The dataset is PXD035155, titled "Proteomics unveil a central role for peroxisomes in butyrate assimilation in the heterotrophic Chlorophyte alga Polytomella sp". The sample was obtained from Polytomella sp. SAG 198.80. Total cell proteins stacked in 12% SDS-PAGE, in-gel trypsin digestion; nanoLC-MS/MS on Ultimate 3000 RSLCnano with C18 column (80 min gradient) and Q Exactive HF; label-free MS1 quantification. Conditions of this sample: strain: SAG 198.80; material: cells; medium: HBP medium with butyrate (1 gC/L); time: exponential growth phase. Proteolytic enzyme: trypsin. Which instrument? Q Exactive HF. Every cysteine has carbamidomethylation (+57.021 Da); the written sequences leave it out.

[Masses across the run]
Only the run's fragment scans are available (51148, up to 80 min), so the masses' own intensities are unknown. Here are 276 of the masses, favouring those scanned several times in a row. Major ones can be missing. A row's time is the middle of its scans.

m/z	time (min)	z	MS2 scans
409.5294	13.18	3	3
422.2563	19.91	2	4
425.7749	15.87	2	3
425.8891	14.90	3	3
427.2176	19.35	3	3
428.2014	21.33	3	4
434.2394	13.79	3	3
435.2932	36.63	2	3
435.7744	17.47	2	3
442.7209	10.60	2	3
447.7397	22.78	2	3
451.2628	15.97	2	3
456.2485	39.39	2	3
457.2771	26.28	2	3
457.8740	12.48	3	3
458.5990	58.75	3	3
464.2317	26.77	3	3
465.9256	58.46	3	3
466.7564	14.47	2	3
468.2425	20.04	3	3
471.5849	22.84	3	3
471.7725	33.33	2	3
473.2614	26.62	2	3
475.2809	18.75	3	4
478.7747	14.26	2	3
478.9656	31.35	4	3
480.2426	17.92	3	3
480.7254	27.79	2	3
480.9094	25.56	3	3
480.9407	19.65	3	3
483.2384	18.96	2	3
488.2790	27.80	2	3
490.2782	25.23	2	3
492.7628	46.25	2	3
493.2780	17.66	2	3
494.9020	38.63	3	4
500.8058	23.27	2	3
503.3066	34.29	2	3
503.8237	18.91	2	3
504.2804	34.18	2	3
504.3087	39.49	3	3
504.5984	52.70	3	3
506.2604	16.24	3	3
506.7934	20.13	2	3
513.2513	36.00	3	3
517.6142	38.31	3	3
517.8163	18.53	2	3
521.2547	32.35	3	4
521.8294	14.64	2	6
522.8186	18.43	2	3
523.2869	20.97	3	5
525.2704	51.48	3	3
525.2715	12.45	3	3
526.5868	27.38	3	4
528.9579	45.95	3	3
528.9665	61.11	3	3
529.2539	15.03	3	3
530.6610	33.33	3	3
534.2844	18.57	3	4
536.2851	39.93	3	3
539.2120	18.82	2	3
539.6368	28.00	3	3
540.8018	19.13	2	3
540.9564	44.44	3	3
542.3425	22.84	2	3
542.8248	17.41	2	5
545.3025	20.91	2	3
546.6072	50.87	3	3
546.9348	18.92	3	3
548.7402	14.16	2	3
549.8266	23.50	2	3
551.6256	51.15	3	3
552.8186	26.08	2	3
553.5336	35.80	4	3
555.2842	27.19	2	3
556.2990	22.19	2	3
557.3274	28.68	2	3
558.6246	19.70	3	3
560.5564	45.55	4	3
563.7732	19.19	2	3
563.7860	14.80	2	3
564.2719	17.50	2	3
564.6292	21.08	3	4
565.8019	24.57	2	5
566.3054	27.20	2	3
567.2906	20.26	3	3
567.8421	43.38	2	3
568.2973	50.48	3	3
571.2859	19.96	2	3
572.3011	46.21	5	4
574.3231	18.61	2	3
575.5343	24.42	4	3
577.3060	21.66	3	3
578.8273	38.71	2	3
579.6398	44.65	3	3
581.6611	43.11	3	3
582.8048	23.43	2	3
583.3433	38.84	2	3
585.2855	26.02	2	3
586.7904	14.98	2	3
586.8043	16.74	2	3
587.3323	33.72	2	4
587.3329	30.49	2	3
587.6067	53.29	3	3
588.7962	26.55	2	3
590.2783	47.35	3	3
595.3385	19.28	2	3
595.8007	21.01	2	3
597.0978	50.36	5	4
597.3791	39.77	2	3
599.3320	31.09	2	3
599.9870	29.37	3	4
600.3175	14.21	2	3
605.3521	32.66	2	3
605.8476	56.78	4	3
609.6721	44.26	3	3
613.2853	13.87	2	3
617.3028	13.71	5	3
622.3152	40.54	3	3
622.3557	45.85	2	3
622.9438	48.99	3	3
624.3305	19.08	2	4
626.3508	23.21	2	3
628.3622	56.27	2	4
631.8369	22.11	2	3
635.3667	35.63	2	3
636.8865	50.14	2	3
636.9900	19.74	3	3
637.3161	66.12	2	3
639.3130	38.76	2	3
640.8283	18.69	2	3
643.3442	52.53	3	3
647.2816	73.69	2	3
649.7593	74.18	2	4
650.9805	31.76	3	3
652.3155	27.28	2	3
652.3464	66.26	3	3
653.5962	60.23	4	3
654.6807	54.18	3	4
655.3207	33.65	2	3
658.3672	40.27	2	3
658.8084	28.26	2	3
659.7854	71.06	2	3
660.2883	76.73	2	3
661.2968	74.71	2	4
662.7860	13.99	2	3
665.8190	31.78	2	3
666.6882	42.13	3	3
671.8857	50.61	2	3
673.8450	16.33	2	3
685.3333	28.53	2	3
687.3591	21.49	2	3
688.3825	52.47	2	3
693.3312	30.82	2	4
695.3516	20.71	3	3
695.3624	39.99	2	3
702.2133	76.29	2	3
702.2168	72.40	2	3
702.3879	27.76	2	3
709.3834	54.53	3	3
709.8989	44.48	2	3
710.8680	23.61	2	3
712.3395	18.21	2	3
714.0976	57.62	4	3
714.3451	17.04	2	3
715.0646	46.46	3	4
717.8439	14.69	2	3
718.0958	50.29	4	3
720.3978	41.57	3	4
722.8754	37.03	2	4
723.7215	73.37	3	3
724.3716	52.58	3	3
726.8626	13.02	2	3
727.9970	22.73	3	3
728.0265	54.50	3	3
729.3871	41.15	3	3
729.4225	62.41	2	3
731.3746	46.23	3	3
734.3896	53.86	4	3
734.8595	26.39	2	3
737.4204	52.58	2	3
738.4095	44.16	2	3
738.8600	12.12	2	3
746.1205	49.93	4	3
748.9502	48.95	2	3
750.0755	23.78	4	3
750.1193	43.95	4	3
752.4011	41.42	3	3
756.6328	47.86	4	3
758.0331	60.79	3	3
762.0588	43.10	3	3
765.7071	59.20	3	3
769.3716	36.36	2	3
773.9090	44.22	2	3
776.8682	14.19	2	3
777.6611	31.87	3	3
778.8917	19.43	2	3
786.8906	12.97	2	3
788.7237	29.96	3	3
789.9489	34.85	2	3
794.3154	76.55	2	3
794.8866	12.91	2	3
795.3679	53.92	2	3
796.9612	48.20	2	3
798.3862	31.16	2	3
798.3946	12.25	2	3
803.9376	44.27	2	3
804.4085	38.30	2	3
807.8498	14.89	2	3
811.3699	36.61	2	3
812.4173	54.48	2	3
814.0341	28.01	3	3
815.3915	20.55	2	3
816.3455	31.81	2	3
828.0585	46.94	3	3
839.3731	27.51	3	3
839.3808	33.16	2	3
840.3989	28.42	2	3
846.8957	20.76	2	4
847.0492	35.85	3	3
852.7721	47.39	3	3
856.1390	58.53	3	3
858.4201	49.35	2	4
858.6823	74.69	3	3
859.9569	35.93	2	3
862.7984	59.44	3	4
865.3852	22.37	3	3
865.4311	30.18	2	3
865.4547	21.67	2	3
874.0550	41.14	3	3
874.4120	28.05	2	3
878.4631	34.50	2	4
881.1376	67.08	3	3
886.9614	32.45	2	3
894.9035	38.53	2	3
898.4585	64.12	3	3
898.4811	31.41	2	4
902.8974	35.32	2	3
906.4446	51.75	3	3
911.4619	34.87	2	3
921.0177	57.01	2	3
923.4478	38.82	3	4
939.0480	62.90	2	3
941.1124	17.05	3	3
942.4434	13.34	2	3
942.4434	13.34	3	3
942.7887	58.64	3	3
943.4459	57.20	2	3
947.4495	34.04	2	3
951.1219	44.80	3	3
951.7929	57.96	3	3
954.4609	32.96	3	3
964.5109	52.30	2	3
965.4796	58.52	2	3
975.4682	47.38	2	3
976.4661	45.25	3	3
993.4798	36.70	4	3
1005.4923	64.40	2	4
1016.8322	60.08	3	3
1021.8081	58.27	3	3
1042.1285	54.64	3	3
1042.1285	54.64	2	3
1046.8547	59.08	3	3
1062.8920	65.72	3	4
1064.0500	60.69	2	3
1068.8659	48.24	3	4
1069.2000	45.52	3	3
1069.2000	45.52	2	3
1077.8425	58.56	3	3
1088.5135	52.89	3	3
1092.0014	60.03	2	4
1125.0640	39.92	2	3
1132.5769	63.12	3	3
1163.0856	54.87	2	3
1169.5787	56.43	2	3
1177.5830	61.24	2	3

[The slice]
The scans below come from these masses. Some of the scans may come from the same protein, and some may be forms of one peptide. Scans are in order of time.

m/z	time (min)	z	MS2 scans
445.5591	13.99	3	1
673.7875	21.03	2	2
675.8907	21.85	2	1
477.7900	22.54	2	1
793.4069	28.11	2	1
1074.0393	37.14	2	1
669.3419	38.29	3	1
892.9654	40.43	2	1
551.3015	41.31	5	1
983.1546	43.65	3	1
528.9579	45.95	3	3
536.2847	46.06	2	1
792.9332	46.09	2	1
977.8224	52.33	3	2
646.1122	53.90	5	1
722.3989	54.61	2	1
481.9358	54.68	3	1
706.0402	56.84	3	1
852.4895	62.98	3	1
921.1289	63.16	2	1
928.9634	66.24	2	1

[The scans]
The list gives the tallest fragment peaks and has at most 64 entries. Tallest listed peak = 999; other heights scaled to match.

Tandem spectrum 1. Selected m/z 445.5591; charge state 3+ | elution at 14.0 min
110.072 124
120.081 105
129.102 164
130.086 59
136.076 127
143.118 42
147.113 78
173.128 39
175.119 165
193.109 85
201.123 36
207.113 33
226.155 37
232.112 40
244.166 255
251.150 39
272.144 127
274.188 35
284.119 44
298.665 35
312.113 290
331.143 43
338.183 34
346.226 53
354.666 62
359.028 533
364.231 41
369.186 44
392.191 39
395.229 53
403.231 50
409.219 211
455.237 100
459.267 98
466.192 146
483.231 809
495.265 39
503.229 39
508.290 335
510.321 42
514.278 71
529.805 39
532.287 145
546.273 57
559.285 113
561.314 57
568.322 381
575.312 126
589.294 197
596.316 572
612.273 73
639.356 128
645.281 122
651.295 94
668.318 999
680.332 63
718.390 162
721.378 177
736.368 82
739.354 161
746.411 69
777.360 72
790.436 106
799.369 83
Interpretation: RDPNLACVAYR (prob. 99%)
Assigned peaks: immonium Y = 136.076; y1 = 175.119; b5++ = 298.665; int(ACV) = 331.143; y2 = 338.183; b3 = 369.186; y3-NH3 = 392.191; y3 = 409.219; a4 = 455.237; b4 = 483.231; y4 = 508.290; a5 = 568.322; b5 = 596.316; y5-NH3 = 651.295; y5 = 668.318; y6 = 739.354

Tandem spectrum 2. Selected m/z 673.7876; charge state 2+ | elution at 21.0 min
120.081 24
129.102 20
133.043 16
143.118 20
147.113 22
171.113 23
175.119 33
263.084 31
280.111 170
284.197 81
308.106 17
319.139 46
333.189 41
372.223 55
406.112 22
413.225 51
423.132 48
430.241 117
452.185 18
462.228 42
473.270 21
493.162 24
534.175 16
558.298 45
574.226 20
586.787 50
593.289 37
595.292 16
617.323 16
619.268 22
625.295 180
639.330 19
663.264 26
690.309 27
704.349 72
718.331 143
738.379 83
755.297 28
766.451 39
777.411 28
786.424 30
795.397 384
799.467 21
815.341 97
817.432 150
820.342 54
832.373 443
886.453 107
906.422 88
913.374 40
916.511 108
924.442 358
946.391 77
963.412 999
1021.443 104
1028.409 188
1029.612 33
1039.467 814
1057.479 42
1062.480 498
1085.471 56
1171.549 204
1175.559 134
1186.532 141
Interpretation: CFDEGLYESAR (prob. 99%)
Assigned peaks: immonium F = 120.081; a1 = 133.043; y1 = 175.119; a2 = 280.111; b2 = 308.106; y3 = 333.189; b3 = 423.132; y4 = 462.228; y5 = 625.295; y6 = 738.379; y7 = 795.397; y8-H2O = 906.422; y8 = 924.442; y9 = 1039.467; y10 = 1186.532

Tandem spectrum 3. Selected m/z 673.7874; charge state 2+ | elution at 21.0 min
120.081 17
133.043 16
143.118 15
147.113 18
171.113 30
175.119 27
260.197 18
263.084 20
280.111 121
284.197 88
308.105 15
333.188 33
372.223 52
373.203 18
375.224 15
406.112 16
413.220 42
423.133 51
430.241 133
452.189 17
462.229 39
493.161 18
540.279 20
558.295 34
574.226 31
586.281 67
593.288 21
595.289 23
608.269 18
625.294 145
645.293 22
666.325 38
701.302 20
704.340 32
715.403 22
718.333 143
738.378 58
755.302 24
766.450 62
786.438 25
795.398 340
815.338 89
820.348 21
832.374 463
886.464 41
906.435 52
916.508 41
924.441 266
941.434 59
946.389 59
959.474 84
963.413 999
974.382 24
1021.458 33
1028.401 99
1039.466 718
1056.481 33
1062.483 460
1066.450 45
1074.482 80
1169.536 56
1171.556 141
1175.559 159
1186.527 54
The same precursor as scan 2 and at about the same time. The peaks in common include that scan's y3, y4, y5, y6, y7, y8, y9 and y10.
Interpretation: CFDEGLYESAR (prob. 99%)
Assigned peaks: immonium F = 120.081; a1 = 133.043; y1 = 175.119; a2 = 280.111; b2 = 308.105; y3 = 333.188; b3 = 423.133; y4 = 462.229; y5-NH3 = 608.269; y5 = 625.294; y6 = 738.378; y7 = 795.398; y8-H2O = 906.435; y8 = 924.441; y9-H2O = 1021.458; y9 = 1039.466; y10 = 1186.527

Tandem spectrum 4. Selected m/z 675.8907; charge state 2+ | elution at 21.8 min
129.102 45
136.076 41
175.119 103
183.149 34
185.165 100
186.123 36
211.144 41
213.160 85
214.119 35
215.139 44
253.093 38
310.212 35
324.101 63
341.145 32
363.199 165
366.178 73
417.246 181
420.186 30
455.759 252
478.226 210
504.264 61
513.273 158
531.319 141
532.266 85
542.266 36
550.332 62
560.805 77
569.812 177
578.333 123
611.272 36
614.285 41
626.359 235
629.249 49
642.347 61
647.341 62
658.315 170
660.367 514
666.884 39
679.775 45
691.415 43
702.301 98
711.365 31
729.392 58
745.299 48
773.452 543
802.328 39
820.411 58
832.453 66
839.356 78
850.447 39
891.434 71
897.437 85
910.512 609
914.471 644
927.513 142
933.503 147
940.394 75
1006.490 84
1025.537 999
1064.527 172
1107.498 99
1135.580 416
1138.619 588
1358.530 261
Interpretation: VLIDHIKDLER (prob. 99%)
Assigned peaks: y1 = 175.119; a2 = 185.165; b2 = 213.160; int(DH) = 253.093; int(IDH) = 366.178; y3 = 417.246; y7++ = 455.759; y8-H2O++ = 504.264; y8++ = 513.273; a5 = 550.332; y9-H2O++ = 560.805; y9++ = 569.812; b5 = 578.333; y10++ = 626.359; y5 = 660.367; p-H2O++ = 666.884; b6 = 691.415; y6 = 773.452; y7 = 910.512; y8 = 1025.537; y9 = 1138.619

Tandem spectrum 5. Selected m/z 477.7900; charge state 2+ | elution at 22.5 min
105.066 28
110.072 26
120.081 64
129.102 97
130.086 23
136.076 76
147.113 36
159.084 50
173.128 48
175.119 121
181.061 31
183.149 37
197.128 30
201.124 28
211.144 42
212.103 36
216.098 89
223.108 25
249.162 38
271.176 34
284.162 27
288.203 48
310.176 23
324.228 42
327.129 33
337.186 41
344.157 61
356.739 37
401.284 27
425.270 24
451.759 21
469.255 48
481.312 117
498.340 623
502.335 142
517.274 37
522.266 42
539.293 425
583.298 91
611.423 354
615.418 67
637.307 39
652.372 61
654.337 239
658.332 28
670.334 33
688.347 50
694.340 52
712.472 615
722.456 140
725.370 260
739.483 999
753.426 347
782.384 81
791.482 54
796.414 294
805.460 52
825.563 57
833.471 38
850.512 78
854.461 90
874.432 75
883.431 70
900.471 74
Interpretation: SQQLPLIR (prob. 99%)
Assigned peaks: y1 = 175.119; b2 = 216.098; y2-NH3 = 271.176; y2 = 288.203; int(LPL) = 324.228; b3-NH3 = 327.129; b3 = 344.157; y3 = 401.284; y4-NH3 = 481.312; y4 = 498.340; y5 = 611.423; y6-NH3 = 722.456; y6 = 739.483; y7-NH3 = 850.512

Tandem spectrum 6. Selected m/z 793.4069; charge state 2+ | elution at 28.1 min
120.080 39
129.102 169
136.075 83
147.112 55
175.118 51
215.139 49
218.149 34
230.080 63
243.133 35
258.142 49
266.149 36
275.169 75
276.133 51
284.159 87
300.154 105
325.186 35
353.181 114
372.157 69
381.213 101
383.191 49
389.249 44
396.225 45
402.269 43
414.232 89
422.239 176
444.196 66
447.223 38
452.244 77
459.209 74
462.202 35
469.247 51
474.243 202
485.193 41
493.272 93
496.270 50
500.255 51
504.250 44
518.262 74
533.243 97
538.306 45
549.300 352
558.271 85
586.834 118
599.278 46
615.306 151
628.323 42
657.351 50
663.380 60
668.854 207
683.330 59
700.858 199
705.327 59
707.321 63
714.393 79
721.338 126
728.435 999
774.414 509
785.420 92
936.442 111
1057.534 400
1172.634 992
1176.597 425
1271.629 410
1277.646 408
Interpretation: DAKVDTELVYAYAK (prob. 90%)
Assigned peaks: y1-H2O = 129.102; immonium Y = 136.075; y1 = 147.112; y2 = 218.149; y3 = 381.213; b4-H2O = 396.225; b4 = 414.232; y4 = 452.244; y5 = 615.306; y6 = 714.393; y9 = 1057.534; y11 = 1271.629

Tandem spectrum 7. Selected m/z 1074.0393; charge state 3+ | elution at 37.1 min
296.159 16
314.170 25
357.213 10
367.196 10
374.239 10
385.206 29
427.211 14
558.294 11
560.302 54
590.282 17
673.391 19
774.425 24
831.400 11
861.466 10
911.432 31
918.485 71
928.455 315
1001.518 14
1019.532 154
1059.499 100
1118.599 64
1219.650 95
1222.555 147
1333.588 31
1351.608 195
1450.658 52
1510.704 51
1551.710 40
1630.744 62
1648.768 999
Interpretation: not identified

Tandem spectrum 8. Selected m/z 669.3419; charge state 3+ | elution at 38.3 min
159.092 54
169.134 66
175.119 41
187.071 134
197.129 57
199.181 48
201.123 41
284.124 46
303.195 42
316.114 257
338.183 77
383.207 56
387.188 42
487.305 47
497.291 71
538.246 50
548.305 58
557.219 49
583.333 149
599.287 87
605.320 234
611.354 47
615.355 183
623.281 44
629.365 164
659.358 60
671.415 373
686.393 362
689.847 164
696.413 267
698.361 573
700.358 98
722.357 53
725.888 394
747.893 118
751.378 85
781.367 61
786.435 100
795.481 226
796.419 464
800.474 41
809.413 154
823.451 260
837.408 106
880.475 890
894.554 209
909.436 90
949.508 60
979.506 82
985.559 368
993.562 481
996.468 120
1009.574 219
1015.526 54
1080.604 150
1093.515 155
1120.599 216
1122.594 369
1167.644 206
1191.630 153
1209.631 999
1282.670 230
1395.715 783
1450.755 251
Interpretation: ADEVPVWSELGHAQLAAGR (prob. 99%)
Assigned peaks: immonium W = 159.092; int(VP-CO) = 169.134; y1 = 175.119; b2 = 187.071; int(VP) = 197.129; b3 = 316.114; int(PVW) = 383.207; int(SELG) = 387.188; y5 = 487.305; int(PVWSE) = 599.287; y12++ = 605.320; y6 = 615.355; y7 = 686.393; y13-NH3++ = 689.847; y13++ = 698.361; y14++ = 747.893; y15++ = 796.419; y8 = 823.451; y9 = 880.475; y10 = 993.562; y11 = 1122.594; y12-H2O = 1191.630; y12 = 1209.631; y13 = 1395.715

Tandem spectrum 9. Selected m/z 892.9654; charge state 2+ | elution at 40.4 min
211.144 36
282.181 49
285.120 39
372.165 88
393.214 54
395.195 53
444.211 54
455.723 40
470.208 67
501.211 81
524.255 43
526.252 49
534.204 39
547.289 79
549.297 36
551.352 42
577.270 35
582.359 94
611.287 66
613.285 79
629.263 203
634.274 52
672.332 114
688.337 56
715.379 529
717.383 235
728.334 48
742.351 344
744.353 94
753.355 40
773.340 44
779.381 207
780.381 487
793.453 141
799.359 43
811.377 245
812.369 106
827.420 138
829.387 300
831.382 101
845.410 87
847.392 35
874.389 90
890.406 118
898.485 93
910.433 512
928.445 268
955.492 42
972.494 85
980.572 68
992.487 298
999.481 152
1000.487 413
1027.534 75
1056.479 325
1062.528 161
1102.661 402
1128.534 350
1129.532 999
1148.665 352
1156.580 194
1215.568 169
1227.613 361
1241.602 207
Interpretation: ALDSGLAEEAFEIYKK selected as M+1 (prob. 55%)
Assigned peaks: b5 = 444.211; y4 = 551.352; y7 = 898.485; y8 = 1027.534; y9 = 1156.580; b12-H2O = 1215.568; y10 = 1227.613

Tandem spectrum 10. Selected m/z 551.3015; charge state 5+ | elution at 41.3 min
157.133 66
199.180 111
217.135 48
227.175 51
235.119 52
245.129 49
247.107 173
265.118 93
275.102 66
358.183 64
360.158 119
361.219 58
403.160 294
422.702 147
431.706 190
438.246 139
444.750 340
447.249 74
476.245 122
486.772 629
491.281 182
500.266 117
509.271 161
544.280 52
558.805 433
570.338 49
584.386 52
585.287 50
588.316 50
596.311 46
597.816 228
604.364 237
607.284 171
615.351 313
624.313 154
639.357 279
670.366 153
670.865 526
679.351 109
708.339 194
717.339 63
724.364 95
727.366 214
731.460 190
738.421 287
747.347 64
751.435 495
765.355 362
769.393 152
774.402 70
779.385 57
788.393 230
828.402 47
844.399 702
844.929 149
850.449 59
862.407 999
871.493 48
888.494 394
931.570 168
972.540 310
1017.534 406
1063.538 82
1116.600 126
Interpretation: LLTPFLEHLISEGSKDPHVHNALGK (prob. 90%)
Assigned peaks: a2 = 199.180; b2 = 227.175; y8++ = 438.246; y9++ = 486.772; y10++ = 544.280; y6 = 639.357; y7 = 738.421; y15-H2O++ = 779.385; y15++ = 788.393; y16++ = 844.929; b23+++ = 850.449; y9 = 972.540
Probably co-isolated: EYQIVEHFLGSSLK/3 at m/z 550.62, with y5 = 491.281; y6 = 604.364; y7 = 751.435; y8 = 888.494; y9 = 1017.534; y10 = 1116.600

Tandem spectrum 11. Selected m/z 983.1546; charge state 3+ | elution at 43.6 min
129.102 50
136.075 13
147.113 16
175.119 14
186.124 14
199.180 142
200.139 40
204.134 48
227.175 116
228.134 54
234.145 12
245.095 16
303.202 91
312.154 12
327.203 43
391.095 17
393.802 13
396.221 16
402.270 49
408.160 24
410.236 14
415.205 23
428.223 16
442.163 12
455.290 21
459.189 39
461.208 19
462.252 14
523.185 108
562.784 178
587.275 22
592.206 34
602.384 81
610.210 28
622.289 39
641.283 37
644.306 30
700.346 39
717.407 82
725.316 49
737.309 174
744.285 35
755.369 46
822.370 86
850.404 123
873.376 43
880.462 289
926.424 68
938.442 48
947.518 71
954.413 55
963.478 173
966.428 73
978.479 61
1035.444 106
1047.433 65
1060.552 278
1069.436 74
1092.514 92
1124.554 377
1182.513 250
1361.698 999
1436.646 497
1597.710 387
Interpretation: IIIDTNNNPEHFLTSNPM[Oxidation]YDSLVVGK (prob. 90%)
Assigned peaks: y1-H2O = 129.102; immonium Y = 136.075; y1 = 147.113; y2-H2O = 186.124; a2 = 199.180; y2 = 204.134; b2 = 227.175; y3 = 303.202; y4 = 402.270; int(PM[Oxidation]Y) = 408.160; b4 = 455.290; int(PM[Oxidation]YD) = 523.185; y10++ = 562.784; y6 = 602.384; y7 = 717.407; b9-NH3 = 978.479; b10 = 1124.554

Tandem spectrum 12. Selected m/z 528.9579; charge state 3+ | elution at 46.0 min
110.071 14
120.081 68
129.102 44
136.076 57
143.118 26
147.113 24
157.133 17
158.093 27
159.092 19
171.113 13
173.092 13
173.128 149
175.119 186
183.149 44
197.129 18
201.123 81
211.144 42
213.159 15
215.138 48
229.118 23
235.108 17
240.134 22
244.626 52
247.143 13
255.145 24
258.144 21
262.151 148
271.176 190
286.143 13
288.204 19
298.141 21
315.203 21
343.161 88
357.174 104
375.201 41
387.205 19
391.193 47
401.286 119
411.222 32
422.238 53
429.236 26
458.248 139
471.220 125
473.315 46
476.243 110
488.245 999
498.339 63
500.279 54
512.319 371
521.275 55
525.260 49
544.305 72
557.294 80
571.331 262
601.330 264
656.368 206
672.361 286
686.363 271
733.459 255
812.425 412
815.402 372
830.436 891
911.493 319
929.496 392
Interpretation: SLIDQVVGTALPESR (prob. 99%)
Assigned peaks: y1-NH3 = 158.093; int(TA) = 173.092; a2 = 173.128; y1 = 175.119; int(LP-CO) = 183.149; b2 = 201.123; int(LP) = 211.144; int(ID) = 229.118; int(VGT-H2O) = 240.134; y4++ = 244.626; int(VGT) = 258.144; y2 = 262.151; int(DQV) = 343.161; int(IDQ) = 357.174; y3 = 391.193; b4-H2O = 411.222; b4 = 429.236; y4-NH3 = 471.220; y4 = 488.245; b5 = 557.294; y5 = 601.330; y6 = 672.361; y8-H2O = 812.425; y8 = 830.436; y9-H2O = 911.493; y9 = 929.496

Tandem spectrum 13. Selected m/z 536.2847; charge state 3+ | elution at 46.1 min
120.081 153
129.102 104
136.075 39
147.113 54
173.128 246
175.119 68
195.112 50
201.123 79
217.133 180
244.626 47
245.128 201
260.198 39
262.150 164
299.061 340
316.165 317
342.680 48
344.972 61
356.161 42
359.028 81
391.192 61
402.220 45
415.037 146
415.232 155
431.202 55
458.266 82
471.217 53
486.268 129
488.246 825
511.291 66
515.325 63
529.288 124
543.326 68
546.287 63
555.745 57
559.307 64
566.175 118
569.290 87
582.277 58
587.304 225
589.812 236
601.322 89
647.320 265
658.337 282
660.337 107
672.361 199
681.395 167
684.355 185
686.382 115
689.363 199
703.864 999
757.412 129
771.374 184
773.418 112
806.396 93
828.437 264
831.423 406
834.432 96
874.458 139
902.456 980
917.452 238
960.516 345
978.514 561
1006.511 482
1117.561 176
Compared with scan 12, the neutral mass is about 21.98 Da heavier. The peaks in common include scan 12's b2, y1, y2, y3, y4, y4++ and y6.
Interpretation: SLIDQVVGTALPESR and a sodium ion in place of a proton (+21.982 Da), position not fixed by the fragments (prob. 90%)
Assigned peaks: a2 = 173.128; y1 = 175.119; b2 = 201.123; y4++ = 244.626; y2 = 262.150; y3 = 391.192; y4-NH3 = 471.217; y4 = 488.246; y12++ = 647.320; b6-H2O = 660.337; y6 = 672.361; y13++ = 703.864; y7 = 773.418; b8 = 834.432; a10 = 978.514; b10 = 1006.511

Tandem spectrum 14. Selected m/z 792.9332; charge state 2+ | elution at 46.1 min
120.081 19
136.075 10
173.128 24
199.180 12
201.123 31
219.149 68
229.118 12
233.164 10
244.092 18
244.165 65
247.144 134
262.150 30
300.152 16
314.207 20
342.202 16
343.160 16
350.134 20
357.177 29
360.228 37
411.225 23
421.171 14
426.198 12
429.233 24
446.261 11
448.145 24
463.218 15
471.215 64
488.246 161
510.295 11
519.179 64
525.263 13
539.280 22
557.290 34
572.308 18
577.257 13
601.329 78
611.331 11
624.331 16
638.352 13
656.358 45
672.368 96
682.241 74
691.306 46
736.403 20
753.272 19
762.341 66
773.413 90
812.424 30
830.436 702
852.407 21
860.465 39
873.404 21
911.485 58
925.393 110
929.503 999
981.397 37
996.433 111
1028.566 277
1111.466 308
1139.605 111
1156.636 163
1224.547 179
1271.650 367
Same neutral mass as scan 12, at another charge and at about the same time. Recurring here: scan 12's b4, b5, y2, y4, y5, y6, y8 and y9.
Interpretation: SLIDQVVGTALPESR (prob. 99%)
Assigned peaks: a2 = 173.128; b2 = 201.123; int(ID) = 229.118; int(DQ) = 244.092; y2 = 262.150; b3 = 314.207; int(LID) = 342.202; int(DQV) = 343.160; int(IDQ) = 357.177; b4-H2O = 411.225; b4 = 429.233; y4-NH3 = 471.215; y4 = 488.246; b5-H2O = 539.280; b5 = 557.290; y5 = 601.329; b6-H2O = 638.352; b6 = 656.358; y6 = 672.368; y7 = 773.413; y8-H2O = 812.424; y8 = 830.436; y9-H2O = 911.485; y9 = 929.503; y10 = 1028.566; y11-NH3 = 1139.605; y11 = 1156.636; y12 = 1271.650

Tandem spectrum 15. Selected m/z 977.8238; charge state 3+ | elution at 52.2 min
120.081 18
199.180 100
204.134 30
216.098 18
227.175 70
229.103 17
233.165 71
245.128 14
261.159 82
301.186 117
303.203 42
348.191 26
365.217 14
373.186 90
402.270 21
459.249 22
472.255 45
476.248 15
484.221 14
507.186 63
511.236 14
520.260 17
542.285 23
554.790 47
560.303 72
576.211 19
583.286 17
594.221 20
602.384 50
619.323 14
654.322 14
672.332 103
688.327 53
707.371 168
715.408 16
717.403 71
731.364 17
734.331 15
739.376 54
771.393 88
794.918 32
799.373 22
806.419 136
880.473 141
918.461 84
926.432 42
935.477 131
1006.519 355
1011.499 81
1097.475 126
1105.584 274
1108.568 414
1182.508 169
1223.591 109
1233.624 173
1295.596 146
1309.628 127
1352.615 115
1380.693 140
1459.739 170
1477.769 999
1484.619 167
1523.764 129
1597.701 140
Relative to scan 11, the neutral mass is about 15.99 Da lighter. Recurring here: scan 11's b2, y2, y3, y4, y6 and y7. Shifted by that mass, divided by the ion's charge: scan 11's y10++ to 554.790.
Interpretation: IIIDTNNNPEHFLTSNPMYDSLVVGK (prob. 90%)
Assigned peaks: immonium F = 120.081; a2 = 199.180; y2 = 204.134; b2 = 227.175; y3 = 303.203; y4 = 402.270; int(PMYD) = 507.186; y10++ = 554.790; int(PMYDS) = 594.221; y6 = 602.384; y7 = 717.403; y8 = 880.473; y9 = 1011.499; y10 = 1108.568; y12 = 1309.628; y14 = 1523.764

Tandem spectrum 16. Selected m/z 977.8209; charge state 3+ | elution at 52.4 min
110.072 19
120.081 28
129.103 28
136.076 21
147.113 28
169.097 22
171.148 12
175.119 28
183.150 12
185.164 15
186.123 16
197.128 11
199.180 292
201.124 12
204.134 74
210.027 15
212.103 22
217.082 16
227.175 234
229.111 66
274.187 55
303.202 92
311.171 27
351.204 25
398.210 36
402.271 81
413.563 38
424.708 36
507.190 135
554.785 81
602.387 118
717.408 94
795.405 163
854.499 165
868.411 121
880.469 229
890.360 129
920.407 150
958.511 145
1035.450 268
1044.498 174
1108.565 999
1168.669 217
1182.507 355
Same precursor as scan 15 and at about the same time. Recurring here: that scan's y2, y3, y4, y6, y7, y8, y10 and y10++.
Interpretation: IIIDTNNNPEHFLTSNPMYDSLVVGK (prob. 90%)
Assigned peaks: immonium H = 110.072; immonium F = 120.081; y1-H2O = 129.103; immonium Y = 136.076; y1 = 147.113; y2-H2O = 186.123; a2 = 199.180; int(SL) = 201.124; y2 = 204.134; int(NP) = 212.103; int(DT) = 217.082; b2 = 227.175; y3 = 303.202; y4 = 402.271; int(PMYD) = 507.190; y10++ = 554.785; y6 = 602.387; y7 = 717.408; y8 = 880.469; y10 = 1108.565

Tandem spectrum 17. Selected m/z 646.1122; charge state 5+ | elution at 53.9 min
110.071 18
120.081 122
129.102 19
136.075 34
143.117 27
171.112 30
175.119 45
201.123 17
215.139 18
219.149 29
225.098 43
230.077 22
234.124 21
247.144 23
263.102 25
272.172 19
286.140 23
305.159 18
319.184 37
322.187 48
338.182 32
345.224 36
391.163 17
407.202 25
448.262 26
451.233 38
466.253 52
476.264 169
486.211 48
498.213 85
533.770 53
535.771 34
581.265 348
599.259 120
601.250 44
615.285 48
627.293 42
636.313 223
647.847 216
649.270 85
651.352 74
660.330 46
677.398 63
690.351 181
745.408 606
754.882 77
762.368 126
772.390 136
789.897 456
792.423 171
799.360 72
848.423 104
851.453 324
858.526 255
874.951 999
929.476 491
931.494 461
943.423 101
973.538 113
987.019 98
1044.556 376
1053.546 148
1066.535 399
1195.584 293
Interpretation: HSICTFDNFDQLGLAQALEHHDLLEFR (prob. 99%)
Assigned peaks: immonium H = 110.071; immonium F = 120.081; int(LG-CO) = 143.117; int(LG) = 171.112; y1 = 175.119; int(SI) = 201.123; b2 = 225.098; int(DN) = 230.077; int(FD) = 263.102; y2-NH3 = 305.159; y2 = 322.187; b3 = 338.182; int(FDQ) = 391.163; y3 = 451.233; b4 = 498.213; y8++ = 533.770; b5 = 599.259; y5 = 677.398; y11++ = 690.351; y13++ = 789.897; y6 = 792.423; y15++ = 874.951; y7 = 929.476; y16++ = 931.494; y17-NH3++ = 987.019; y8 = 1066.535; y9 = 1195.584

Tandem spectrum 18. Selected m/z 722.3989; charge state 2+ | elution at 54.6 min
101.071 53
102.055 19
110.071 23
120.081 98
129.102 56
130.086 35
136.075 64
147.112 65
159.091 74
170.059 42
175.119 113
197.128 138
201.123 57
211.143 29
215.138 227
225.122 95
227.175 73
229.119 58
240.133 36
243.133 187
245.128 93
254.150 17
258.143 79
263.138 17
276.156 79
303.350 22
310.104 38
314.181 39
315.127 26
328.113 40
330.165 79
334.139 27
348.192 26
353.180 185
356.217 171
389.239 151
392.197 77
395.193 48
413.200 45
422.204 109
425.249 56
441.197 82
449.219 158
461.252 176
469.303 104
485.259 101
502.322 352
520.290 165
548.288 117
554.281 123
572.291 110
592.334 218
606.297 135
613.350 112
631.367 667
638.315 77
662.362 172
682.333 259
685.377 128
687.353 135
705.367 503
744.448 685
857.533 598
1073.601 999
Interpretation: ELQSELIELLEK (prob. 99%)
Assigned peaks: immonium Q = 101.071; a1 = 102.055; y1-H2O = 129.102; y1-NH3 = 130.086; y1 = 147.112; a2 = 215.138; b2-H2O = 225.122; int(LI) = 227.175; b2 = 243.133; y2-H2O = 258.143; y2 = 276.156; int(SEL) = 330.165; b3-H2O = 353.180; int(ELI) = 356.217; y3 = 389.239; b4-NH3 = 441.197; int(LIEL) = 469.303; int(ELIE) = 485.259; y4 = 502.322; y10-H2O++ = 592.334; y5-H2O = 613.350; y5 = 631.367; b6-H2O = 682.333; y6 = 744.448; y7 = 857.533; y9 = 1073.601

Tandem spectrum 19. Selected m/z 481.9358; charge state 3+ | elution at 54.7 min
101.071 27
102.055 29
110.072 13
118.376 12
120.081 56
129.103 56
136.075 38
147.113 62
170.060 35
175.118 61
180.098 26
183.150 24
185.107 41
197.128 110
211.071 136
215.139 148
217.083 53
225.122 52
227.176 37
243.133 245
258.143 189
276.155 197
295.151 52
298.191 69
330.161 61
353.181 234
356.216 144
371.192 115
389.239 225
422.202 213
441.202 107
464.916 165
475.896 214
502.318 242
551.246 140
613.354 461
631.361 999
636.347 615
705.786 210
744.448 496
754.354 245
The same neutral mass as scan 18, in a different charge state and at about the same time. The peaks in common include that scan's b2, y1, y2, y3, y4, y5 and y6.
Interpretation: ELQSELIELLEK (prob. 99%)
Assigned peaks: immonium Q = 101.071; a1 = 102.055; y1-H2O = 129.103; y1 = 147.113; a2 = 215.139; int(SE) = 217.083; b2-H2O = 225.122; int(LI) = 227.176; b2 = 243.133; y2-H2O = 258.143; y2 = 276.155; b3-H2O = 353.181; int(ELI) = 356.216; b3 = 371.192; y3 = 389.239; b4-NH3 = 441.202; y4 = 502.318; y5-H2O = 613.354; y5 = 631.361; y6 = 744.448

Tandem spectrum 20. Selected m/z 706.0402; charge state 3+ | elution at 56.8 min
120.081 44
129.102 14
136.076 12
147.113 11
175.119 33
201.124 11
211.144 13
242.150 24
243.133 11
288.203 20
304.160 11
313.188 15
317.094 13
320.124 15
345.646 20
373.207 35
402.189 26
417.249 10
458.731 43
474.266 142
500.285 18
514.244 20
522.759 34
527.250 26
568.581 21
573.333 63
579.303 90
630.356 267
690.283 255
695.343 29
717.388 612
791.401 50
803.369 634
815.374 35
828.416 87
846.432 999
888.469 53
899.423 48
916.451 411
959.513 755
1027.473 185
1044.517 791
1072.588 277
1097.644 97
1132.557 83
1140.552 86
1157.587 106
Interpretation: KGCTNELLQLLESGVGLER (prob. 99%)
Assigned peaks: y1 = 175.119; int(LQ) = 242.150; int(EL) = 243.133; y2 = 304.160; b6++ = 345.646; b7++ = 402.189; y3 = 417.249; b8++ = 458.731; y4 = 474.266; b9-NH3++ = 514.244; b9++ = 522.759; y5 = 573.333; b10++ = 579.303; y6 = 630.356; b6 = 690.283; y7 = 717.388; b7 = 803.369; y8-H2O = 828.416; y8 = 846.432; b8-NH3 = 899.423; b8 = 916.451; y9 = 959.513; b9-NH3 = 1027.473; b9 = 1044.517; y10 = 1072.588; b10 = 1157.587

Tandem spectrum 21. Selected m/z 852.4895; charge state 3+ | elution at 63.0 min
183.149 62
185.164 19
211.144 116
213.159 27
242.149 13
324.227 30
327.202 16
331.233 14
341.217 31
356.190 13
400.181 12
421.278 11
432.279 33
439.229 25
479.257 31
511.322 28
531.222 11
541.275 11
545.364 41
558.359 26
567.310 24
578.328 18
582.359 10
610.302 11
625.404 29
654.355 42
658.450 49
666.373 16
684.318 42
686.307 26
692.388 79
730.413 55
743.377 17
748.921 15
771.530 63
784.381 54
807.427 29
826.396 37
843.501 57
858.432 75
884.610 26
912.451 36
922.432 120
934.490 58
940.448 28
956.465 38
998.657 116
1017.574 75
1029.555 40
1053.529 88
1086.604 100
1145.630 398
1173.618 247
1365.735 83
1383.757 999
Interpretation: IVLQNSAFSGNANLQNLLILTAIK (prob. 90%)
Assigned peaks: a2 = 185.164; b2 = 213.159; y3 = 331.233; y4 = 432.279; y5 = 545.364; y6 = 658.450; y7 = 771.530; y8 = 884.610; y9 = 998.657

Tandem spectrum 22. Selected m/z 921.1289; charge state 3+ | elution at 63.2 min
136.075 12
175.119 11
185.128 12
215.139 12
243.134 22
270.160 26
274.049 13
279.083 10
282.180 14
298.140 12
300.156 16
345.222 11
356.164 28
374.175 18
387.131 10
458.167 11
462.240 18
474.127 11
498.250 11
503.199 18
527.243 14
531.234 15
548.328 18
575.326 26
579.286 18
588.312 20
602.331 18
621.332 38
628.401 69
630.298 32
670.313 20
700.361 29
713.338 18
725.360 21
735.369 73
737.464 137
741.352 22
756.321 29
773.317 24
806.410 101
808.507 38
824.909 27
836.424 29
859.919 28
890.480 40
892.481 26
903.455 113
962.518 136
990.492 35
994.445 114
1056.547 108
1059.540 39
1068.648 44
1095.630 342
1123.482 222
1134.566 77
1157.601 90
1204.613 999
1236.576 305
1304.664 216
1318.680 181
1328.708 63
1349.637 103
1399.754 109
Interpretation: SNSLEVNEALNQLLIEEEDFEGLR (prob. 90%)
Assigned peaks: y1 = 175.119; y3 = 345.222; b5 = 531.234; y5 = 621.332; b6 = 630.298; y8 = 994.445; y9 = 1123.482; y10 = 1236.576; y11 = 1349.637
Probably co-isolated: ALDCEVIGVSIDSVFTHLAFSQTPR/3 at m/z 921.47, with b2 = 185.128; y7 = 806.410; y9 = 1056.547; y10 = 1157.601; y11 = 1304.664

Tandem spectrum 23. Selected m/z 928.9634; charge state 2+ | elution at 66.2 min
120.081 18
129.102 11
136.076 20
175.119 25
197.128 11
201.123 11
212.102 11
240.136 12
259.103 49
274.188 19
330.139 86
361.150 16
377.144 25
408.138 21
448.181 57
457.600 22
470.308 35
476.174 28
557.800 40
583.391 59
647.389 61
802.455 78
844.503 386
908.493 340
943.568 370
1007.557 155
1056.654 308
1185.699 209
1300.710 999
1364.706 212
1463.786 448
Interpretation: SGNAYDELVNFLLM[Oxidation]VR (prob. 99%)
Assigned peaks: immonium F = 120.081; immonium Y = 136.076; y1 = 175.119; b3 = 259.103; y2 = 274.188; b4 = 330.139; int(YDE) = 408.138; y4-CH4SO = 470.308; b5-NH3 = 476.174; y5-CH4SO = 583.391; y5 = 647.389; y7-CH4SO = 844.503; y7 = 908.493; y8-CH4SO = 943.568; y8 = 1007.557; y9-CH4SO = 1056.654; y10-CH4SO = 1185.699; y11 = 1364.706; y12-CH4SO = 1463.786

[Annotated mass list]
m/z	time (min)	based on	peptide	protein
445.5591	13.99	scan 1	RDPNLACVAYR	Clathrin heavy chain (A0A7S0V4E8)
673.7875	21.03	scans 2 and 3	CFDEGLYESAR	Clathrin heavy chain (A0A7S0V4E8)
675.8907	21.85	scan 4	VLIDHIKDLER	Clathrin heavy chain (A0A7S0V4E8)
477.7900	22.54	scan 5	SQQLPLIR	Clathrin heavy chain (A0A7S0V4E8)
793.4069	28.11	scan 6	DAKVDTELVYAYAK	Clathrin heavy chain (A0A7S0V4E8)
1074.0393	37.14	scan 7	unknown	-
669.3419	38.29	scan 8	ADEVPVWSELGHAQLAAGR	Clathrin heavy chain (A0A7S0V4E8)
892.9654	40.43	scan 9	ALDSGLAEEAFEIYKK selected as M+1 (uncertain)	Clathrin heavy chain (A0A7S0V4E8), if the peptide is right
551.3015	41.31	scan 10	LLTPFLEHLISEGSKDPHVHNALGK	Clathrin heavy chain (A0A7S0V4E8)
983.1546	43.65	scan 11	IIIDTNNNPEHFLTSNPM[Oxidation]YDSLVVGK	Clathrin heavy chain (A0A7S0V4E8)
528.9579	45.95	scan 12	SLIDQVVGTALPESR	Clathrin heavy chain (A0A7S0V4E8)
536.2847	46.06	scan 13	SLIDQVVGTALPESR with a sodium ion in place of a proton (+21.982 Da) (unlocalised)	Clathrin heavy chain (A0A7S0V4E8)
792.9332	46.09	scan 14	SLIDQVVGTALPESR	Clathrin heavy chain (A0A7S0V4E8)
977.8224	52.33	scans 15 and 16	IIIDTNNNPEHFLTSNPMYDSLVVGK	Clathrin heavy chain (A0A7S0V4E8)
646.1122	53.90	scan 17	HSICTFDNFDQLGLAQALEHHDLLEFR	Clathrin heavy chain (A0A7S0V4E8)
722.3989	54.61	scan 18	ELQSELIELLEK	Clathrin heavy chain (A0A7S0V4E8)
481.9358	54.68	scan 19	ELQSELIELLEK	Clathrin heavy chain (A0A7S0V4E8)
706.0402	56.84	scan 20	KGCTNELLQLLESGVGLER	Clathrin heavy chain (A0A7S0V4E8)
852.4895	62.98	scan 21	IVLQNSAFSGNANLQNLLILTAIK	Clathrin heavy chain (A0A7S0V4E8)
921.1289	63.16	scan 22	SNSLEVNEALNQLLIEEEDFEGLR	Clathrin heavy chain (A0A7S0V4E8)
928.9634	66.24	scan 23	SGNAYDELVNFLLM[Oxidation]VR	Clathrin heavy chain (A0A7S0V4E8)

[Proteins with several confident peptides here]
- Scans 1, 2, 3, 4, 5, 6, 8, 10, 11, 12, 13, 14, 15, 16, 17, 18, 19, 20, 21, 22 and 23: 15 peptides of Clathrin heavy chain (PPAR00522_LOCUS12783, A0A7S0V4E8, Polytomella parva). These scans cover residues 863-913, 918-928, 975-989, 1005-1040, 1090-1100, 1108-1126, 1152-1167, 1172-1185, 1211-1221, 1299-1317, 1448-1455 and 1464-1514 of its 1679 residues. Scan 9 may belong here too.